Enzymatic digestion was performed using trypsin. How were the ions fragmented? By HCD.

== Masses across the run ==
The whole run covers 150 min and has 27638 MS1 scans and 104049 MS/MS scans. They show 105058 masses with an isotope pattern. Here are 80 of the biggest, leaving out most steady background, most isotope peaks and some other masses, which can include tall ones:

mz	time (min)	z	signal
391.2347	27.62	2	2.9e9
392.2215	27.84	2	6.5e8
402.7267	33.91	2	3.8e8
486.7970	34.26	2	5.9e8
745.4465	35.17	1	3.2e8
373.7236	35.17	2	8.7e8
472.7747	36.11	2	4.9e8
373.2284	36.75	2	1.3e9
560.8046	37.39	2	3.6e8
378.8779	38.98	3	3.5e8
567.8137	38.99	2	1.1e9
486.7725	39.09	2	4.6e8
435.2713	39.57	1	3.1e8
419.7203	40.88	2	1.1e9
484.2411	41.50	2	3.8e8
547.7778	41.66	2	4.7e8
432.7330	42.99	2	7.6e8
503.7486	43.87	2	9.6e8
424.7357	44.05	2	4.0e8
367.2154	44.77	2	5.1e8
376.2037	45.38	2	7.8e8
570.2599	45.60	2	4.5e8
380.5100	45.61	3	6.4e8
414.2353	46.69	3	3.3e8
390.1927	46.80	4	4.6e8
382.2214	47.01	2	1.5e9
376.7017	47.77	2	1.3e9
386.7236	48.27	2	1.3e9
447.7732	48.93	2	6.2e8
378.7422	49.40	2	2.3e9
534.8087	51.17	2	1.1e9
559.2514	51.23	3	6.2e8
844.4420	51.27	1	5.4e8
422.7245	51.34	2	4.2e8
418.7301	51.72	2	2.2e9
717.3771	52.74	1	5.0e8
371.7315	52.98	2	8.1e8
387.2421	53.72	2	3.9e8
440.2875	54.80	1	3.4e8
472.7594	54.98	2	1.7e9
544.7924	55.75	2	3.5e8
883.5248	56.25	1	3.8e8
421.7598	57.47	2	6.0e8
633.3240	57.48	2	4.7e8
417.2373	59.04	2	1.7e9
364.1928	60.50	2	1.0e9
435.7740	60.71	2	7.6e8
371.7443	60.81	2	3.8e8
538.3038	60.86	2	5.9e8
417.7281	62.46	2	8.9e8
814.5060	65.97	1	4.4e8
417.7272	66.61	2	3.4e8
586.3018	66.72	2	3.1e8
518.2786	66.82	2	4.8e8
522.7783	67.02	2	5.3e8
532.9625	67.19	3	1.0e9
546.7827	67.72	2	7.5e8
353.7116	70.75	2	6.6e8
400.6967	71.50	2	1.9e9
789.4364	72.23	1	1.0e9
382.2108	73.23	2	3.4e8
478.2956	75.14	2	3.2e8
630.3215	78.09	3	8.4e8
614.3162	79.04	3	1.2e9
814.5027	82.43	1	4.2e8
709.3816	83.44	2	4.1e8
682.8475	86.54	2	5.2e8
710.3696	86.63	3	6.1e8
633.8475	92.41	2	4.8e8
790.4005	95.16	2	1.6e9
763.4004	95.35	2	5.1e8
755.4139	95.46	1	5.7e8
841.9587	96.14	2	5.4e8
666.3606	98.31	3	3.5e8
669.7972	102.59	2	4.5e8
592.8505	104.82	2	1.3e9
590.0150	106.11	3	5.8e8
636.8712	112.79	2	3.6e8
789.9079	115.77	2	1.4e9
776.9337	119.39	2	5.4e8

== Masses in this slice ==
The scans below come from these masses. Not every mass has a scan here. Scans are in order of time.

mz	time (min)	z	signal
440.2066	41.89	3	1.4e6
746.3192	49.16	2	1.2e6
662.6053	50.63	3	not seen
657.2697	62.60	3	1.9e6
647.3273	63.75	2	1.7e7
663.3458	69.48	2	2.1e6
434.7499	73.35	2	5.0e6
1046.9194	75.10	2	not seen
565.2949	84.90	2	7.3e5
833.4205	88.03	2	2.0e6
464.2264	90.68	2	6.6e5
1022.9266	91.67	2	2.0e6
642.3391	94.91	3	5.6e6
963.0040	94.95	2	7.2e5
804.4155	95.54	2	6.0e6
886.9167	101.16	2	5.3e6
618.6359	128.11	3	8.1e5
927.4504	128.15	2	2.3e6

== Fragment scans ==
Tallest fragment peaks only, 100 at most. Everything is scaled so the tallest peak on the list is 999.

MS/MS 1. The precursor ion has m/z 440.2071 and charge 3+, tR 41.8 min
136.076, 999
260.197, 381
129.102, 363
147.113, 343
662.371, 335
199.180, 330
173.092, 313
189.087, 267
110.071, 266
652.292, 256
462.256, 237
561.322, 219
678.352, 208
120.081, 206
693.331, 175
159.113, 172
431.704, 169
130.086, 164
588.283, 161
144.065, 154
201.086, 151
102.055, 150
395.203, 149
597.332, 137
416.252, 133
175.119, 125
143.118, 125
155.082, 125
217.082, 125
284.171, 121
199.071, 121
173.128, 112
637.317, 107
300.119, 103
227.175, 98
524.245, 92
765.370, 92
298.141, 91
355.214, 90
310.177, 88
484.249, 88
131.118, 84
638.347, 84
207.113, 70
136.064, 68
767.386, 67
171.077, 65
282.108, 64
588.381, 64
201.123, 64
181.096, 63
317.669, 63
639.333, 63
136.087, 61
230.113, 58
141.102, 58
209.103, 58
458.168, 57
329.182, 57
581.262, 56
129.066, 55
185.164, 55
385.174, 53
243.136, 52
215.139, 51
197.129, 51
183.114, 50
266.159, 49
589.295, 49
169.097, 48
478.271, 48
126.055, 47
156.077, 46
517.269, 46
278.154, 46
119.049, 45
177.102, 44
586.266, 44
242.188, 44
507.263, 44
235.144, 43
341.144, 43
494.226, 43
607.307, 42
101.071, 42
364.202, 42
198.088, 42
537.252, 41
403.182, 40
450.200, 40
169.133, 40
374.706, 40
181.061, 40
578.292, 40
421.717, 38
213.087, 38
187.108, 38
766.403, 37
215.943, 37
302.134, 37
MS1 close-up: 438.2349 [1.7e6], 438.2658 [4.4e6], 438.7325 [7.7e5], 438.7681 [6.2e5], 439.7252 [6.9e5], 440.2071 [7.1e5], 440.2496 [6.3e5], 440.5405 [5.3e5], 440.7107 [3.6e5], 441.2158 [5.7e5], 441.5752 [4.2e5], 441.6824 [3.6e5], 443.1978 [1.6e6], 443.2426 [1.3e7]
Explained peaks: Imm-E (102.055), Imm-H (110.071), y1-H2O+ (129.102), y1-NH3+ (130.086), Imm-Y (136.076), a2+ (141.102), y1+ (147.113), b2+ (169.097), y2-H2O+ (266.159), y2+ (284.171), b3+ (298.141), y3+ (355.214), b4+ (458.168), y4+ (484.249), y5+ (597.332)
Possible peptides:
* PAEC[Carbamidomethyl]TYLEAHK 95%

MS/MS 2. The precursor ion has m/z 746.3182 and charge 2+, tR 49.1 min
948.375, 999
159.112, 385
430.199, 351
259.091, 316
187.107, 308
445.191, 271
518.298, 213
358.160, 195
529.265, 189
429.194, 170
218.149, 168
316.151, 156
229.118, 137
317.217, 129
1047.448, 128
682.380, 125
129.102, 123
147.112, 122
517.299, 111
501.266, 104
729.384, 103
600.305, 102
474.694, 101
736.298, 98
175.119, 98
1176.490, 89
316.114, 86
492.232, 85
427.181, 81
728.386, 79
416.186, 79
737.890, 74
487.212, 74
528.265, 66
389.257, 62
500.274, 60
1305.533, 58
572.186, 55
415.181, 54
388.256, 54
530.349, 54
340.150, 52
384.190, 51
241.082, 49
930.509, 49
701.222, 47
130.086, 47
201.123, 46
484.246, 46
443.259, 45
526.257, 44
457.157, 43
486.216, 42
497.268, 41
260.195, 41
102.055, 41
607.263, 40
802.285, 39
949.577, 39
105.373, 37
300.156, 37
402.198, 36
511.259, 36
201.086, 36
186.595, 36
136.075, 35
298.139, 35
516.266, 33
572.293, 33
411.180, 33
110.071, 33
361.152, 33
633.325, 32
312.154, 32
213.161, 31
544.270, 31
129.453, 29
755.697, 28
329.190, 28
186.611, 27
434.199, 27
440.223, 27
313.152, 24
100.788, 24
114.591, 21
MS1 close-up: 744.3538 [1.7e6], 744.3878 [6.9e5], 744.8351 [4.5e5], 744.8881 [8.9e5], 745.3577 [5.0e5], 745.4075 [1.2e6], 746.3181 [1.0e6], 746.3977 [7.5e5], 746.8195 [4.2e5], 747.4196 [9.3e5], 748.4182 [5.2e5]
Explained peaks: Imm-E (102.055), y1-H2O+ (129.102), y1-NH3+ (130.086), y1+ (147.112), a2+ (159.112), b2+ (187.107), b3-H2O+ (298.139), int(VPD) (312.154), b3+ (316.151), int(VEE-H2O) (340.150), int(VEE) (358.160), b4-H2O+ (427.181), b4+ (445.191), int(PDED) (457.157), y8++ (474.694), y4+ (492.232), a5+ (516.266), b5-H2O+ (526.257), b5+ (544.270), int(PDEDD) (572.186), y5+ (607.263), int(PDEDDE) (701.222), y6+ (736.298), y8+ (948.375), y9+ (1047.448), y10+ (1176.490), y11+ (1305.533)
Possible peptides:
* SVEEVPDEDDETK 99%

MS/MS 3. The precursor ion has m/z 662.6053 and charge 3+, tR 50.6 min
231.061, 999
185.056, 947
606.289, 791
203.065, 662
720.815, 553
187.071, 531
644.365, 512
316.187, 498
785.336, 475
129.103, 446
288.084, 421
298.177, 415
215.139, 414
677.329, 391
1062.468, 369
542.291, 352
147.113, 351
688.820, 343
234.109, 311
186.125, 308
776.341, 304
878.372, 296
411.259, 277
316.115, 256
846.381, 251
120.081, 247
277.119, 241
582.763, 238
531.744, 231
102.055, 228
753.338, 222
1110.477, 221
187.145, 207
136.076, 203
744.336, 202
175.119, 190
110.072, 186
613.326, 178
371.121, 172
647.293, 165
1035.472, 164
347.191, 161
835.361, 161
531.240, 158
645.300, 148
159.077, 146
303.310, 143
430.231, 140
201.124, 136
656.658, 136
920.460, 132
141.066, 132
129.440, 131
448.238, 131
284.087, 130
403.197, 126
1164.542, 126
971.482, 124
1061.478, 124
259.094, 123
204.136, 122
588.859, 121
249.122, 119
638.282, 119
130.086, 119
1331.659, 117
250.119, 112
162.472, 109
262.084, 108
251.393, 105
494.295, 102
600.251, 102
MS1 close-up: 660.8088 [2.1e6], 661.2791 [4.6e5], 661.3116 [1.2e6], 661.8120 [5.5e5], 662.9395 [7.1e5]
Explained peaks: Imm-E (102.055), Imm-F (120.081), y1-H2O+ (129.103), y1-NH3+ (130.086), y1+ (147.113), y2-NH3+ (201.124), a2+ (203.065), b2+ (231.061), b3+ (288.084), int(GEE) (316.115), y6-CH4SO+ (542.291), y11++ (582.763), y6+ (606.289), y7-CH4SO+ (613.326), y12-H2O++ (638.282), y12++ (647.293), y7+ (677.329), y13-CH4SO++ (688.820), y13++ (720.815), y14-CH4SO++ (753.338), y14-H2O++ (776.341), y14++ (785.336), y16++ (878.372), y9+ (920.460), y10-CH4SO+ (971.482), y10+ (1035.472), y11+ (1164.542)
Possible peptides:
* DDGEEFEEDDKAPSM[Oxidation]GAK 99%

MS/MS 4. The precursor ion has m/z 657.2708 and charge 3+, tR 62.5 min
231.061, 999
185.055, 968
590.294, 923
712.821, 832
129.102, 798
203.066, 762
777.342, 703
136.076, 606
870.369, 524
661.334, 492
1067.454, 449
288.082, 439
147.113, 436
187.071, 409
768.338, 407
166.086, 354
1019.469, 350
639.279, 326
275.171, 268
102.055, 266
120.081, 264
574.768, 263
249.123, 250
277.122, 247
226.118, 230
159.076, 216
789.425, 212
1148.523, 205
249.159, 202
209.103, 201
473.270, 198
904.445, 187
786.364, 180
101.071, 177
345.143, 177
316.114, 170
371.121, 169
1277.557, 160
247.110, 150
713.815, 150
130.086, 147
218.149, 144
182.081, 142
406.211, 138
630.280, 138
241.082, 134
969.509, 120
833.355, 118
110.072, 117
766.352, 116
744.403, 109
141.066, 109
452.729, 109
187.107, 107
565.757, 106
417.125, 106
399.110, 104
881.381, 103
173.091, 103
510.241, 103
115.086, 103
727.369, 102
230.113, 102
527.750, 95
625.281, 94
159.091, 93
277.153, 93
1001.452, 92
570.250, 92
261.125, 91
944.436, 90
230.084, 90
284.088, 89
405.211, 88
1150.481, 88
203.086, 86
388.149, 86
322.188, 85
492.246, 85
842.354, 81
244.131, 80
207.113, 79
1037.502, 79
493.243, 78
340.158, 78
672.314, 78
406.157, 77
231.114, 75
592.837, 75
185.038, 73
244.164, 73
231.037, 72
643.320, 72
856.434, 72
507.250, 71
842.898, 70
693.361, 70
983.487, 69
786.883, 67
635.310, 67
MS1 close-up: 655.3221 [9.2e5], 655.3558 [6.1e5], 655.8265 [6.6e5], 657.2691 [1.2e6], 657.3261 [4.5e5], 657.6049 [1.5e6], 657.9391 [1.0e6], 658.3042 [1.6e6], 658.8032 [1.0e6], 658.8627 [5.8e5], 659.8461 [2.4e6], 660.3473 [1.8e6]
Compared with scan 3, the neutral mass is about 16.00 Da lighter. The peaks in common include scan 3's b2+, b3+ and y1+. Shifted by that mass: scan 3's y6+ to 590.294, y7+ to 661.334, y9+ to 904.445, y10+ to 1019.469, y11+ to 1148.523.
Explained peaks: Imm-E (102.055), Imm-F (120.081), y1-H2O+ (129.102), y1-NH3+ (130.086), y1+ (147.113), int(GE-CO) (159.076), int(GE) (187.071), a2+ (203.066), y2+ (218.149), b2+ (231.061), int(DK) (244.131), y3+ (275.171), b3+ (288.082), int(GEE) (316.114), int(EEF-H2O) (388.149), b4-H2O+ (399.110), int(EEF) (406.157), y4+ (406.211), b4+ (417.125), y9++ (452.729), y5+ (493.243), y10++ (510.241), y11-H2O++ (565.757), y11++ (574.768), y6+ (590.294), y12-H2O++ (630.280), y12++ (639.279), y7-H2O+ (643.320), y7+ (661.334), y13++ (712.821), y14-H2O++ (768.338), y14++ (777.342), y8+ (789.425), y15-NH3++ (833.355), y16++ (870.369), y9+ (904.445), y10+ (1019.469), y11+ (1148.523), y12+ (1277.557)
Possible peptides:
* DDGEEFEEDDKAPSMGAK 99%

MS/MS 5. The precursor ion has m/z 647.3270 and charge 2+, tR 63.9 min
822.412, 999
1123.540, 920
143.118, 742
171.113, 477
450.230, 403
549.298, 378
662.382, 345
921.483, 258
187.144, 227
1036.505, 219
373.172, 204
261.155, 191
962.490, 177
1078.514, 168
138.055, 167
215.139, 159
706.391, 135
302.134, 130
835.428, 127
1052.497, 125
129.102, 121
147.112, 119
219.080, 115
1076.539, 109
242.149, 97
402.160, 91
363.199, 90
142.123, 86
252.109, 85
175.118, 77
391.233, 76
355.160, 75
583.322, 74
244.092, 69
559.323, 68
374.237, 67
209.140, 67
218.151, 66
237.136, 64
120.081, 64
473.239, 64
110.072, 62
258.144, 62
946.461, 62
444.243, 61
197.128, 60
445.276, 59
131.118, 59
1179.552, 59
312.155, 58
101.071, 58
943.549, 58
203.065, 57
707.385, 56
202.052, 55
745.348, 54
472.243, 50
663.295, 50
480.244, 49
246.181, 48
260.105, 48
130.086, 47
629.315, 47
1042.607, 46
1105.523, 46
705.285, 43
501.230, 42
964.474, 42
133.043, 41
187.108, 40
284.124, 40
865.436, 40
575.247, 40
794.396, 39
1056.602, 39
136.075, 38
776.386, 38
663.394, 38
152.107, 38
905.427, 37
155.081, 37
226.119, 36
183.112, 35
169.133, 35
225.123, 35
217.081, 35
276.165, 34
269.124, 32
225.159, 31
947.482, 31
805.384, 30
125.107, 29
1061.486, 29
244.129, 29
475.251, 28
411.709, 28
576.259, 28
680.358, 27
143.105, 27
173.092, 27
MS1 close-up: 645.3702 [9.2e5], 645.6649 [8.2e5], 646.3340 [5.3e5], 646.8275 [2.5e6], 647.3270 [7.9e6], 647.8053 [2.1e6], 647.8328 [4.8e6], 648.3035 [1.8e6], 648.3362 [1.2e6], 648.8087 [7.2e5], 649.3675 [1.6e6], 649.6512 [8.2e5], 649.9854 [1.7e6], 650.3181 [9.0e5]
Explained peaks: Imm-C(cam) (133.043), a2+ (143.118), b2+ (171.113), y1+ (175.118), int(VS) (187.108), int(SD) (203.065), b3+ (258.144), int(VC[Carbamidomethyl]) (260.105), y2+ (276.165), int(VSD-H2O) (284.124), int(VSD) (302.134), b4-H2O+ (355.160), y3+ (363.199), b4+ (373.172), y7++ (411.709), a5+ (444.243), y4+ (450.230), b5+ (472.243), y5+ (549.298), y6+ (662.382), b7+ (745.348), y7-NH3+ (805.384), y7+ (822.412), y8+ (921.483), y9+ (1036.505), y10-H2O+ (1105.523), y10+ (1123.540)
Possible peptides:
* AVSDVC[Carbamidomethyl]LVSSTR 99%

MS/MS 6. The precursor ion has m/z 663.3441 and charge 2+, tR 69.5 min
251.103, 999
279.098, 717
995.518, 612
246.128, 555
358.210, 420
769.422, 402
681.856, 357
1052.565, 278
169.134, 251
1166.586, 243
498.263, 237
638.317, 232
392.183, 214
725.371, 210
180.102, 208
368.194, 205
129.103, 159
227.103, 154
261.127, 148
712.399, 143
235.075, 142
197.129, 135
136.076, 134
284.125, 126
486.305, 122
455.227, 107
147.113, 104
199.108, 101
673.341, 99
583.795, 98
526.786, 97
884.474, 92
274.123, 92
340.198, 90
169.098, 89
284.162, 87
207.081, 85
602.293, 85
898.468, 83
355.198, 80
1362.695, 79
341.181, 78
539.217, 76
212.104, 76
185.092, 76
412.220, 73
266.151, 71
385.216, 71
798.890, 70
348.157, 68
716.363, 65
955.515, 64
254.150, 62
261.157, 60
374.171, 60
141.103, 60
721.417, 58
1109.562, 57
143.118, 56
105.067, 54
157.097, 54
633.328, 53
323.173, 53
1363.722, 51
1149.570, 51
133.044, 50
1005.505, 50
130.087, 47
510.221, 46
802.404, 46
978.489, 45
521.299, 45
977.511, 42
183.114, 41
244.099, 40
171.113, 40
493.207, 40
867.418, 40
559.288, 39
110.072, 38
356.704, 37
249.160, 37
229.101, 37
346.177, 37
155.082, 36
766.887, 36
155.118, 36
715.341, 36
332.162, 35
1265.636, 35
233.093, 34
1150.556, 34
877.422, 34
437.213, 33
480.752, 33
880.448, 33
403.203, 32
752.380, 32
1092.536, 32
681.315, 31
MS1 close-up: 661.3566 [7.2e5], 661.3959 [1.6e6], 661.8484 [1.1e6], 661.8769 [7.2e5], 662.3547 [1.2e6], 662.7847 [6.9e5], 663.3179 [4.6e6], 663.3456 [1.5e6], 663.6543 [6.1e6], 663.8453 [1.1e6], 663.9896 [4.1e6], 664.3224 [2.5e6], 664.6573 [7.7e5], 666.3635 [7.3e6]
Explained peaks: none
Possible peptides: not identified

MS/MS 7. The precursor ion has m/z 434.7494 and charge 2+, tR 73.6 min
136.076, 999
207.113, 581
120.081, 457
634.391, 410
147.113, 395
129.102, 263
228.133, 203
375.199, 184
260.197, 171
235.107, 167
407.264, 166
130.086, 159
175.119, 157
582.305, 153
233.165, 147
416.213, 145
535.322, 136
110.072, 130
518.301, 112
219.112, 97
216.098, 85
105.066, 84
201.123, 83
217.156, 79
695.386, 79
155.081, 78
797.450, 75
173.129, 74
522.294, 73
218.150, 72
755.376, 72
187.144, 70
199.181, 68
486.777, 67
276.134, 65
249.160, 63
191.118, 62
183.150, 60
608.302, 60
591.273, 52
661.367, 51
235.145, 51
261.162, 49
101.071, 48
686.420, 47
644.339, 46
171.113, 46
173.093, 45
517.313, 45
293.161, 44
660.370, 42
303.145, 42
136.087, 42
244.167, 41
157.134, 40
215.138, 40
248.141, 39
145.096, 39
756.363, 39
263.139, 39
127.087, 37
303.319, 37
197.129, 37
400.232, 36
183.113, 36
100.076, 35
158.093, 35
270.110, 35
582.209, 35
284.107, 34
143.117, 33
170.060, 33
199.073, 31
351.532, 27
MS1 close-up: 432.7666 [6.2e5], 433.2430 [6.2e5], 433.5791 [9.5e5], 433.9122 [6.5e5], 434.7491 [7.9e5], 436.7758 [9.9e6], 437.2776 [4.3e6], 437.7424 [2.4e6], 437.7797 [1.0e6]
Explained peaks: Imm-Q (101.071), Imm-F (120.081), y1-H2O+ (129.102), y1-NH3+ (130.086), Imm-Y (136.076), y1+ (147.113), a2+ (207.113), int(VQ) (228.133), b2+ (235.107), int(YV-CO) (235.145), int(QF-CO) (248.141), y2+ (260.197), int(YV) (263.139), int(QF) (276.134), int(VQF) (375.199), y3+ (407.264), y4-H2O+ (517.313), y4-NH3+ (518.301), y4+ (535.322), y5+ (634.391), y6+ (797.450)
Possible peptides:
* AYVQFLK 99%

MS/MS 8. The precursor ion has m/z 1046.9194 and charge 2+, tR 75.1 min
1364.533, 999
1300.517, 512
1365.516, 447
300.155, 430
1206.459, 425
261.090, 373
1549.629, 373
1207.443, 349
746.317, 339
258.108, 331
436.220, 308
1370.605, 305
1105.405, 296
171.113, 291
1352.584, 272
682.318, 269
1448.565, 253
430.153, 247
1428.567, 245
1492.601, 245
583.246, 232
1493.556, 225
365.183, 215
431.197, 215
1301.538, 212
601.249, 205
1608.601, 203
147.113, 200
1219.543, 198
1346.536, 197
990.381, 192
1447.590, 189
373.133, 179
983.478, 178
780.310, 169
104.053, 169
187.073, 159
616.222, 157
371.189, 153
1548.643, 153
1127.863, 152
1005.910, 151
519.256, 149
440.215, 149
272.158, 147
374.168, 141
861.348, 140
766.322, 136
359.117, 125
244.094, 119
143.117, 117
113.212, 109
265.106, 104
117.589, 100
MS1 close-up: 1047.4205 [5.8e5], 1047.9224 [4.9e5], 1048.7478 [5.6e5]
Explained peaks: Imm-M (104.053), a2+ (143.117), y1+ (147.113), b2+ (171.113), int(GE) (187.073), int(DGA) (244.094), int(GEA) (258.108), a3+ (272.158), b3+ (300.155), int(ADDG) (359.117), y2+ (365.183), b4+ (371.189), int(GEAD) (373.133), y3+ (436.220), y4-CH4SO+ (519.256), y4+ (583.246), b6+ (601.249), y5-CH4SO+ (682.318), y5+ (746.317), y6+ (861.348), y7+ (990.381), y8+ (1105.405), y9+ (1206.459), y11-H2O+ (1346.536), y11+ (1364.533), y13+ (1492.601)
Possible peptides:
* LGEADDGAGTTDEDYM[Oxidation]AW[Dioxidation]K 90%

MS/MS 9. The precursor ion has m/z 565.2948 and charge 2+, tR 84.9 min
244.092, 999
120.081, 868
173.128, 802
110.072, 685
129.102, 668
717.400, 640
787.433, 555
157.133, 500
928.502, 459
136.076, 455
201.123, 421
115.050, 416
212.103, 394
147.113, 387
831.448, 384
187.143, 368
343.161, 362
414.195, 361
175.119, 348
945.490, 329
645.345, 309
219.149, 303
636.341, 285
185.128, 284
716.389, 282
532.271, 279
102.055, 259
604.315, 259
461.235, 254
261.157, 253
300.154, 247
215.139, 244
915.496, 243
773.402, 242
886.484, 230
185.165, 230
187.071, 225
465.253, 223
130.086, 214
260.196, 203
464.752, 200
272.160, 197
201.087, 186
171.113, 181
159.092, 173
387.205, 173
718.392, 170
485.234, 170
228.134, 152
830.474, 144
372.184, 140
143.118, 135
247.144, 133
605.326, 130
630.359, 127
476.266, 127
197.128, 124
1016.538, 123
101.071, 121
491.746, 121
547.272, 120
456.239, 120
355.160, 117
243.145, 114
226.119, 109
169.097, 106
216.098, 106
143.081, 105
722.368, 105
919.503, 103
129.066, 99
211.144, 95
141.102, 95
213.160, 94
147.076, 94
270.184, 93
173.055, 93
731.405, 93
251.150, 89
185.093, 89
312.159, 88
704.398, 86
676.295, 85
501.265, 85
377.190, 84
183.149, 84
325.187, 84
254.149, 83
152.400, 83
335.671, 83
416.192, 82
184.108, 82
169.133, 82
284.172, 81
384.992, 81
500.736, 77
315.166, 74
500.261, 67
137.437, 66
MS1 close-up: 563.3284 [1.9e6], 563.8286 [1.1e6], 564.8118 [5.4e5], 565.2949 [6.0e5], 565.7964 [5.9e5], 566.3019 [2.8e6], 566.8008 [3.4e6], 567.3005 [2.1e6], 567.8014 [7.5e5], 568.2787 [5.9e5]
Explained peaks: Imm-E (102.055), b1+ (115.050), y1-H2O+ (129.102), y1-NH3+ (130.086), y1+ (147.113), a2+ (216.098), y2-H2O+ (243.145), b2+ (244.092), y2+ (261.157), int(EVA) (300.154), a3+ (315.166), b3+ (343.161), y3-H2O+ (372.184), b4+ (414.195), y4+ (461.235), b5+ (485.234), y5+ (532.271), y6+ (645.345), y7+ (716.389), y8+ (787.433), y9+ (886.484)
Possible peptides:
* [Carbamyl]-AEVAALAAENK 90%

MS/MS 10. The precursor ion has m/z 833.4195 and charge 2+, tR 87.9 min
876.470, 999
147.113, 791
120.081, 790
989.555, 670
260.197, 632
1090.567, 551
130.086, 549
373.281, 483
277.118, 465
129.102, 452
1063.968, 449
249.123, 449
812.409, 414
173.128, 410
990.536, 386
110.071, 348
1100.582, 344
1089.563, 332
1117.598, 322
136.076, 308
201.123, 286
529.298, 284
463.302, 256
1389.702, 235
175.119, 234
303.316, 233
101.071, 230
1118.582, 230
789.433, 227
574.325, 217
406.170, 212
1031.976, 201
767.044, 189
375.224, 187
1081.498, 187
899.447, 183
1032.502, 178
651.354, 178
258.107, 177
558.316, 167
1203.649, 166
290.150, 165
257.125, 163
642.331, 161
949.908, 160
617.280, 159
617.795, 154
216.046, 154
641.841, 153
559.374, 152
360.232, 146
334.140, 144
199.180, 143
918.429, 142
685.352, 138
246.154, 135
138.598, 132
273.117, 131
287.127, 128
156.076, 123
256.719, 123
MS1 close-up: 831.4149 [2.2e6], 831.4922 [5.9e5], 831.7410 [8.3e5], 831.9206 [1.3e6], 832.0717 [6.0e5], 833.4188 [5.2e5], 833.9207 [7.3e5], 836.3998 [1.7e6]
Explained peaks: Imm-Q (101.071), Imm-F (120.081), y1-H2O+ (129.102), y1-NH3+ (130.086), y1+ (147.113), int(LS-CO) (173.128), int(LS) (201.123), a2+ (249.123), int(QQ) (257.125), y2+ (260.197), b2+ (277.118), b3+ (334.140), y3+ (373.281), y5+ (559.374), y7+ (789.433), y8+ (876.470), y9+ (989.555), y10-NH3+ (1100.582), y10+ (1117.598), y13+ (1389.702)
Possible peptides:
* FEGSQQLSDDSVLLK 99%

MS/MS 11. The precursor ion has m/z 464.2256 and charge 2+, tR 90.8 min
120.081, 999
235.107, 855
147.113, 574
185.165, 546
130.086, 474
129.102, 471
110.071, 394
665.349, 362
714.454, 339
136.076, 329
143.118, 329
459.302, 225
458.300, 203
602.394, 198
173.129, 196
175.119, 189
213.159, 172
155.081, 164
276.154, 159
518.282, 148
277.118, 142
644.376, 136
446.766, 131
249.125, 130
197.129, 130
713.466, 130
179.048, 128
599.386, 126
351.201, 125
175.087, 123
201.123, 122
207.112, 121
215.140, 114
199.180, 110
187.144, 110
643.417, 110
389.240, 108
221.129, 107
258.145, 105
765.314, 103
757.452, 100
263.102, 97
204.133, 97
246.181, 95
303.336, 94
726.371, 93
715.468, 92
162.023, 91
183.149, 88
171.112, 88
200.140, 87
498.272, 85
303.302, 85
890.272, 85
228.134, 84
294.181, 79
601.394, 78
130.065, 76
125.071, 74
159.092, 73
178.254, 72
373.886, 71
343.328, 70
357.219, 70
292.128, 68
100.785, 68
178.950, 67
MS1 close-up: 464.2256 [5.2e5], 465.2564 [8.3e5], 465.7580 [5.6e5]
Explained peaks: Imm-F (120.081), y1-H2O+ (129.102), y1-NH3+ (130.086), y1+ (147.113), a2+ (235.107), y2-H2O+ (258.145), b2+ (263.102), y2+ (276.154), y3+ (389.240), y4+ (518.282), y5+ (665.349)
Possible peptides:
* DFFEIEK 98%

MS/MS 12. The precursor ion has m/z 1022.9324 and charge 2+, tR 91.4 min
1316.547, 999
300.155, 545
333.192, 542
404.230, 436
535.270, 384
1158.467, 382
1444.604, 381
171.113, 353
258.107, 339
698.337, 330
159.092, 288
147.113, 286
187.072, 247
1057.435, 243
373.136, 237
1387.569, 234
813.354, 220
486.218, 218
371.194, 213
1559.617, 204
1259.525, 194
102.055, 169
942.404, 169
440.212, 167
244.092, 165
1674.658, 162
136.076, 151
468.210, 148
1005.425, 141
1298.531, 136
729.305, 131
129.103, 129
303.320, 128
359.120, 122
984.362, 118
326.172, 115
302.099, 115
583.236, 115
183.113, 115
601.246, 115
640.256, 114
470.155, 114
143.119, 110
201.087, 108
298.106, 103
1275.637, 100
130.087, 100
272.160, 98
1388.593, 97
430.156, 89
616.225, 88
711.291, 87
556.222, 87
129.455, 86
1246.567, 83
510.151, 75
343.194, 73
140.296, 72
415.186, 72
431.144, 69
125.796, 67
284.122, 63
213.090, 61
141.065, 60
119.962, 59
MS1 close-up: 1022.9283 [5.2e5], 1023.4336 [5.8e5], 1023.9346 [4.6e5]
Relative to scan 8, the neutral mass is about 47.97 Da lighter. Recurring here: that scan's b2+, b3+, b4+, b6+ and y1+. Shifted by that mass: scan 8's y4+ to 535.270, y5+ to 698.337, y7+ to 942.404, y8+ to 1057.435, y9+ to 1158.467.
Explained peaks: Imm-E (102.055), y1-H2O+ (129.103), y1-NH3+ (130.087), Imm-Y (136.076), a2+ (143.119), y1+ (147.113), Imm-W (159.092), b2+ (171.113), int(GE) (187.072), int(EA) (201.087), int(DGA) (244.092), int(GEA) (258.107), a3+ (272.160), b3+ (300.155), int(ADD) (302.099), y2+ (333.192), int(ADDG) (359.120), b4+ (371.194), int(GEAD) (373.136), y3+ (404.230), int(EADD) (431.144), b5-H2O+ (468.210), b5+ (486.218), y4+ (535.270), b6-H2O+ (583.236), b6+ (601.246), b7-H2O+ (640.256), y5+ (698.337), b8-H2O+ (711.291), b8+ (729.305), y6+ (813.354), y7+ (942.404), y8+ (1057.435), y9+ (1158.467), y10+ (1259.525), y11-H2O+ (1298.531), y11+ (1316.547), y13+ (1444.604), y15+ (1674.658)
Possible peptides:
* LGEADDGAGTTDEDYMAWK 99%

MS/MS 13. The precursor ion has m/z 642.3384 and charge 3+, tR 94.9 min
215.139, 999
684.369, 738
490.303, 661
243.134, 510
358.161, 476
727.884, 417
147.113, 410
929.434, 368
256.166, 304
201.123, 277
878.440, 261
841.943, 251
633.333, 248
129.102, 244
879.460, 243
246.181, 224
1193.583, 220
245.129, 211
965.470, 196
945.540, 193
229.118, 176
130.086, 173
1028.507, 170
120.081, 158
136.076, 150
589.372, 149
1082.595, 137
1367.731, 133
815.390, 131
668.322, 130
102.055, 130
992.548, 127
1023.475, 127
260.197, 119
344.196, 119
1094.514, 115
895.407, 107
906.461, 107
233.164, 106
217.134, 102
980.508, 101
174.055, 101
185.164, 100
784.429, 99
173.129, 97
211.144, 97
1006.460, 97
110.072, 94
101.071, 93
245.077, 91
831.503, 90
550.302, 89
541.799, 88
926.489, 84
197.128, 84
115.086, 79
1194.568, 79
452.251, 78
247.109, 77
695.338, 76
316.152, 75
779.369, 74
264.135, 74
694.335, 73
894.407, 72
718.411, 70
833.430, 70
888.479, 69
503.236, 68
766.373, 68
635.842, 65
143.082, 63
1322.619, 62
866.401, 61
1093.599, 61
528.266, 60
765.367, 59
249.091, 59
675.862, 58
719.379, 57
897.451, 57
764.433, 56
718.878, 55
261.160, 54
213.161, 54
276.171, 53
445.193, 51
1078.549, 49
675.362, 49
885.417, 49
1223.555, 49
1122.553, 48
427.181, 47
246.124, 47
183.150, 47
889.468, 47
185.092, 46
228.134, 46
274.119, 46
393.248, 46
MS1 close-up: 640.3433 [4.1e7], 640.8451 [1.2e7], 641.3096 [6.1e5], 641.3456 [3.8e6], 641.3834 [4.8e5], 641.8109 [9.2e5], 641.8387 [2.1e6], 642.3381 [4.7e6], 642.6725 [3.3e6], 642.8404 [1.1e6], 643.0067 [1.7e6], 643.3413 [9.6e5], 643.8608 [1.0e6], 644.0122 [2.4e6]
Explained peaks: Imm-E (102.055), Imm-H (110.072), Imm-F (120.081), y1-H2O+ (129.102), y1-NH3+ (130.086), y1+ (147.113), int(LS-CO) (173.129), int(SP) (185.092), y3++ (197.128), int(LS) (201.123), a2+ (215.139), int(PF-CO) (217.134), int(NL) (228.134), int(DL) (229.118), b2+ (243.134), int(ED) (245.077), int(PF) (245.129), y2+ (246.181), int(DLS) (316.152), int(VPF) (344.196), b3+ (358.161), y3+ (393.248), int(EDLS) (445.193), y4+ (490.303), y9++ (541.799), y5+ (589.372), y11++ (635.842), y12-H2O++ (675.362), y12-NH3++ (675.862), y12++ (684.369), y6+ (718.411), y13-H2O++ (718.878), y13-NH3++ (719.379), y13++ (727.884), y14++ (784.429), y7+ (831.503), y15-NH3++ (833.430), y15++ (841.943), y16-H2O++ (897.451), y16++ (906.461), y8+ (945.540), y9+ (1082.595), b10+ (1094.514), y12+ (1367.731)
Possible peptides:
* LEDLSPSTHNLEVPFVK 99%

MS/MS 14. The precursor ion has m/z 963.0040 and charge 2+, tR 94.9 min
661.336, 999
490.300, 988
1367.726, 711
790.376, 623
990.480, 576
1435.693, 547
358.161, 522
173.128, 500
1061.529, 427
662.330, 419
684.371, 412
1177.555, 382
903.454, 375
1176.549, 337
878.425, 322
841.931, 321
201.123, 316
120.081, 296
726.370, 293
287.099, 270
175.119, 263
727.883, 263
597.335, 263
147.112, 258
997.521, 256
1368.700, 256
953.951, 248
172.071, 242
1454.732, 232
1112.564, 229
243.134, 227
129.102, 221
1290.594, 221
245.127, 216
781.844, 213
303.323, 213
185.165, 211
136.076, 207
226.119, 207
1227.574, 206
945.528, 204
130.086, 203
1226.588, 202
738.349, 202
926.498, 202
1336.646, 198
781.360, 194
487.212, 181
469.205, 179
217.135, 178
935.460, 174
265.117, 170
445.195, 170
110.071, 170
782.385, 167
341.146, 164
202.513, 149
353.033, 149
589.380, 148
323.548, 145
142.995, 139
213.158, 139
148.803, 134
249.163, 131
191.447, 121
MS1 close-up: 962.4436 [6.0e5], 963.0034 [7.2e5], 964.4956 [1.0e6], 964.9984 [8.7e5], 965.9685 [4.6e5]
Same neutral mass as scan 13, in a different charge state and at about the same time. The peaks in common include scan 13's y1+, y4+, y5+, y8+, y12+, y12++, y13++ and y15++.
Explained peaks: Imm-H (110.071), Imm-F (120.081), y1-H2O+ (129.102), y1-NH3+ (130.086), y1+ (147.112), b2+ (243.134), b3+ (358.161), y4+ (490.300), y5+ (589.380), y12++ (684.371), y13++ (727.883), y15++ (841.931), y8+ (945.528), b12+ (1336.646), y12+ (1367.726), b13+ (1435.693)
Possible peptides:
* LEDLSPSTHNLEVPFVK 99%

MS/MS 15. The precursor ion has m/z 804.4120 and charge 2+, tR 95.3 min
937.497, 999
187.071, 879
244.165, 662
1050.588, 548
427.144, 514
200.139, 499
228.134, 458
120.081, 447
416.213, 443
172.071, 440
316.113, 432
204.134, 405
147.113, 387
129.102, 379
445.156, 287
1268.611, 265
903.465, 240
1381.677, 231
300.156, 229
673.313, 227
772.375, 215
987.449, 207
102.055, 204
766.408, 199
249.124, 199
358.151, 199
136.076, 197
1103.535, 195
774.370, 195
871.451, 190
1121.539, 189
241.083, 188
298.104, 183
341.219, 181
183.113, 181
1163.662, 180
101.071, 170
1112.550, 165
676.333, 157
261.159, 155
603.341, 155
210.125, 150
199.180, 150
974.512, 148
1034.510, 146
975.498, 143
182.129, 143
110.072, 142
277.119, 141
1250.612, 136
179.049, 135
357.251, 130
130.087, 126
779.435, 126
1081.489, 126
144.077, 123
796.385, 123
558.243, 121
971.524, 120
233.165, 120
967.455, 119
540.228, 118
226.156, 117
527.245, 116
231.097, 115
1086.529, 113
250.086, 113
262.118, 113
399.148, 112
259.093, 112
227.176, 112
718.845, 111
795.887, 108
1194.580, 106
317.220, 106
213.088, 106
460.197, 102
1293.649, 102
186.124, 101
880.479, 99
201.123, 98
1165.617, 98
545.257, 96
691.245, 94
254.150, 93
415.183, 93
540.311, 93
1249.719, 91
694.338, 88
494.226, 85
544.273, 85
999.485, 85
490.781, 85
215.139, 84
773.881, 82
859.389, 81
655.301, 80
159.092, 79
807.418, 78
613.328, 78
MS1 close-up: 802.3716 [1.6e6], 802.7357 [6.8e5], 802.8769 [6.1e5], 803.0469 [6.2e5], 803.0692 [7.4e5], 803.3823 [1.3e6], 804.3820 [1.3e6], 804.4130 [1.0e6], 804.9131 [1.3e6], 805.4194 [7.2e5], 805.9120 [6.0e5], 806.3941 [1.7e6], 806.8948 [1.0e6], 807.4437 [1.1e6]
Explained peaks: a1+ (102.055), Imm-F (120.081), y1-H2O+ (129.102), y1-NH3+ (130.087), y1+ (147.113), y2-H2O+ (226.156), a2+ (231.097), b2-H2O+ (241.083), y2+ (244.165), b2+ (259.093), b3-H2O+ (298.104), int(GEI) (300.156), b3+ (316.113), y3+ (357.251), b4-H2O+ (427.144), b4+ (445.156), b5-H2O+ (540.228), b5+ (558.243), y7+ (779.435), parent-NH3++ (795.887), parent-NH3++ M+1 (796.385), y8+ (880.479), y9+ (937.497), y10+ (1050.588), y11+ (1163.662)
Possible peptides:
* EEGEIIGTSSTFLPK 99%

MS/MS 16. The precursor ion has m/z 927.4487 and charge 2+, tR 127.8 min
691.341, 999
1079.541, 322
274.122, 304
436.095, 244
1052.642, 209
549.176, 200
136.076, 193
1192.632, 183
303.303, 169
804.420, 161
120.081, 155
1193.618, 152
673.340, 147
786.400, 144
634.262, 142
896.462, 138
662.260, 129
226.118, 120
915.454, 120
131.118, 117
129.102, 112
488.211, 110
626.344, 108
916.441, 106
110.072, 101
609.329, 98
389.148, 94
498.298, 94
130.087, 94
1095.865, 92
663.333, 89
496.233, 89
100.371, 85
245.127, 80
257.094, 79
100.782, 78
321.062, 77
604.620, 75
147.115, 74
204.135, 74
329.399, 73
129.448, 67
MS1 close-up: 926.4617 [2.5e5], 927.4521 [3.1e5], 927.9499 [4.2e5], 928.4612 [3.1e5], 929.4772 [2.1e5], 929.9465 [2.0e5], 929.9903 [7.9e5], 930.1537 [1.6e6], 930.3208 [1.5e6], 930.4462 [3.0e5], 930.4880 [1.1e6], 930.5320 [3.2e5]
Explained peaks: Imm-F (120.081), y1-H2O+ (129.102), y1-NH3+ (130.087), y1+ (147.115), y2+ (204.135), int(PQ) (226.118), b2+ (274.122), int(C[Carbamidomethyl]DL) (389.148), int(C[Carbamidomethyl]C[Carbamidomethyl]D) (436.095), int(PQFD) (488.211), b4+ (549.176), a5+ (634.262), b5+ (662.260), y6-H2O+ (673.340), y6+ (691.341), y7-H2O+ (786.400), y7+ (804.420), y8-NH3+ (915.454), y9+ (1079.541), y10+ (1192.632)
Possible peptides:
* LC[Carbamidomethyl]C[Carbamidomethyl]DLLFQLPQFDGK 99%

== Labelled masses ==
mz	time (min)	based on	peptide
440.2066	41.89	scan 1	PAEC[Carbamidomethyl]TYLEAHK
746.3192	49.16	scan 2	SVEEVPDEDDETK
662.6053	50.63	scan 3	DDGEEFEEDDKAPSM[Oxidation]GAK
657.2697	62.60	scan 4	DDGEEFEEDDKAPSMGAK
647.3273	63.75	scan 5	AVSDVC[Carbamidomethyl]LVSSTR
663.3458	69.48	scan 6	unassigned
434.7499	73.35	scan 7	AYVQFLK
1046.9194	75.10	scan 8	LGEADDGAGTTDEDYM[Oxidation]AW[Dioxidation]K
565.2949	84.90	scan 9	[Carbamyl]-AEVAALAAENK
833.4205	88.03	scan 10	FEGSQQLSDDSVLLK
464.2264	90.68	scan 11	DFFEIEK
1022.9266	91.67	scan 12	LGEADDGAGTTDEDYMAWK
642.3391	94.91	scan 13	LEDLSPSTHNLEVPFVK
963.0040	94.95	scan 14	LEDLSPSTHNLEVPFVK
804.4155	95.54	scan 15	EEGEIIGTSSTFLPK
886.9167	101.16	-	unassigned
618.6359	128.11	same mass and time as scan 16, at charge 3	LC[Carbamidomethyl]C[Carbamidomethyl]DLLFQLPQFDGK
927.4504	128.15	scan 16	LC[Carbamidomethyl]C[Carbamidomethyl]DLLFQLPQFDGK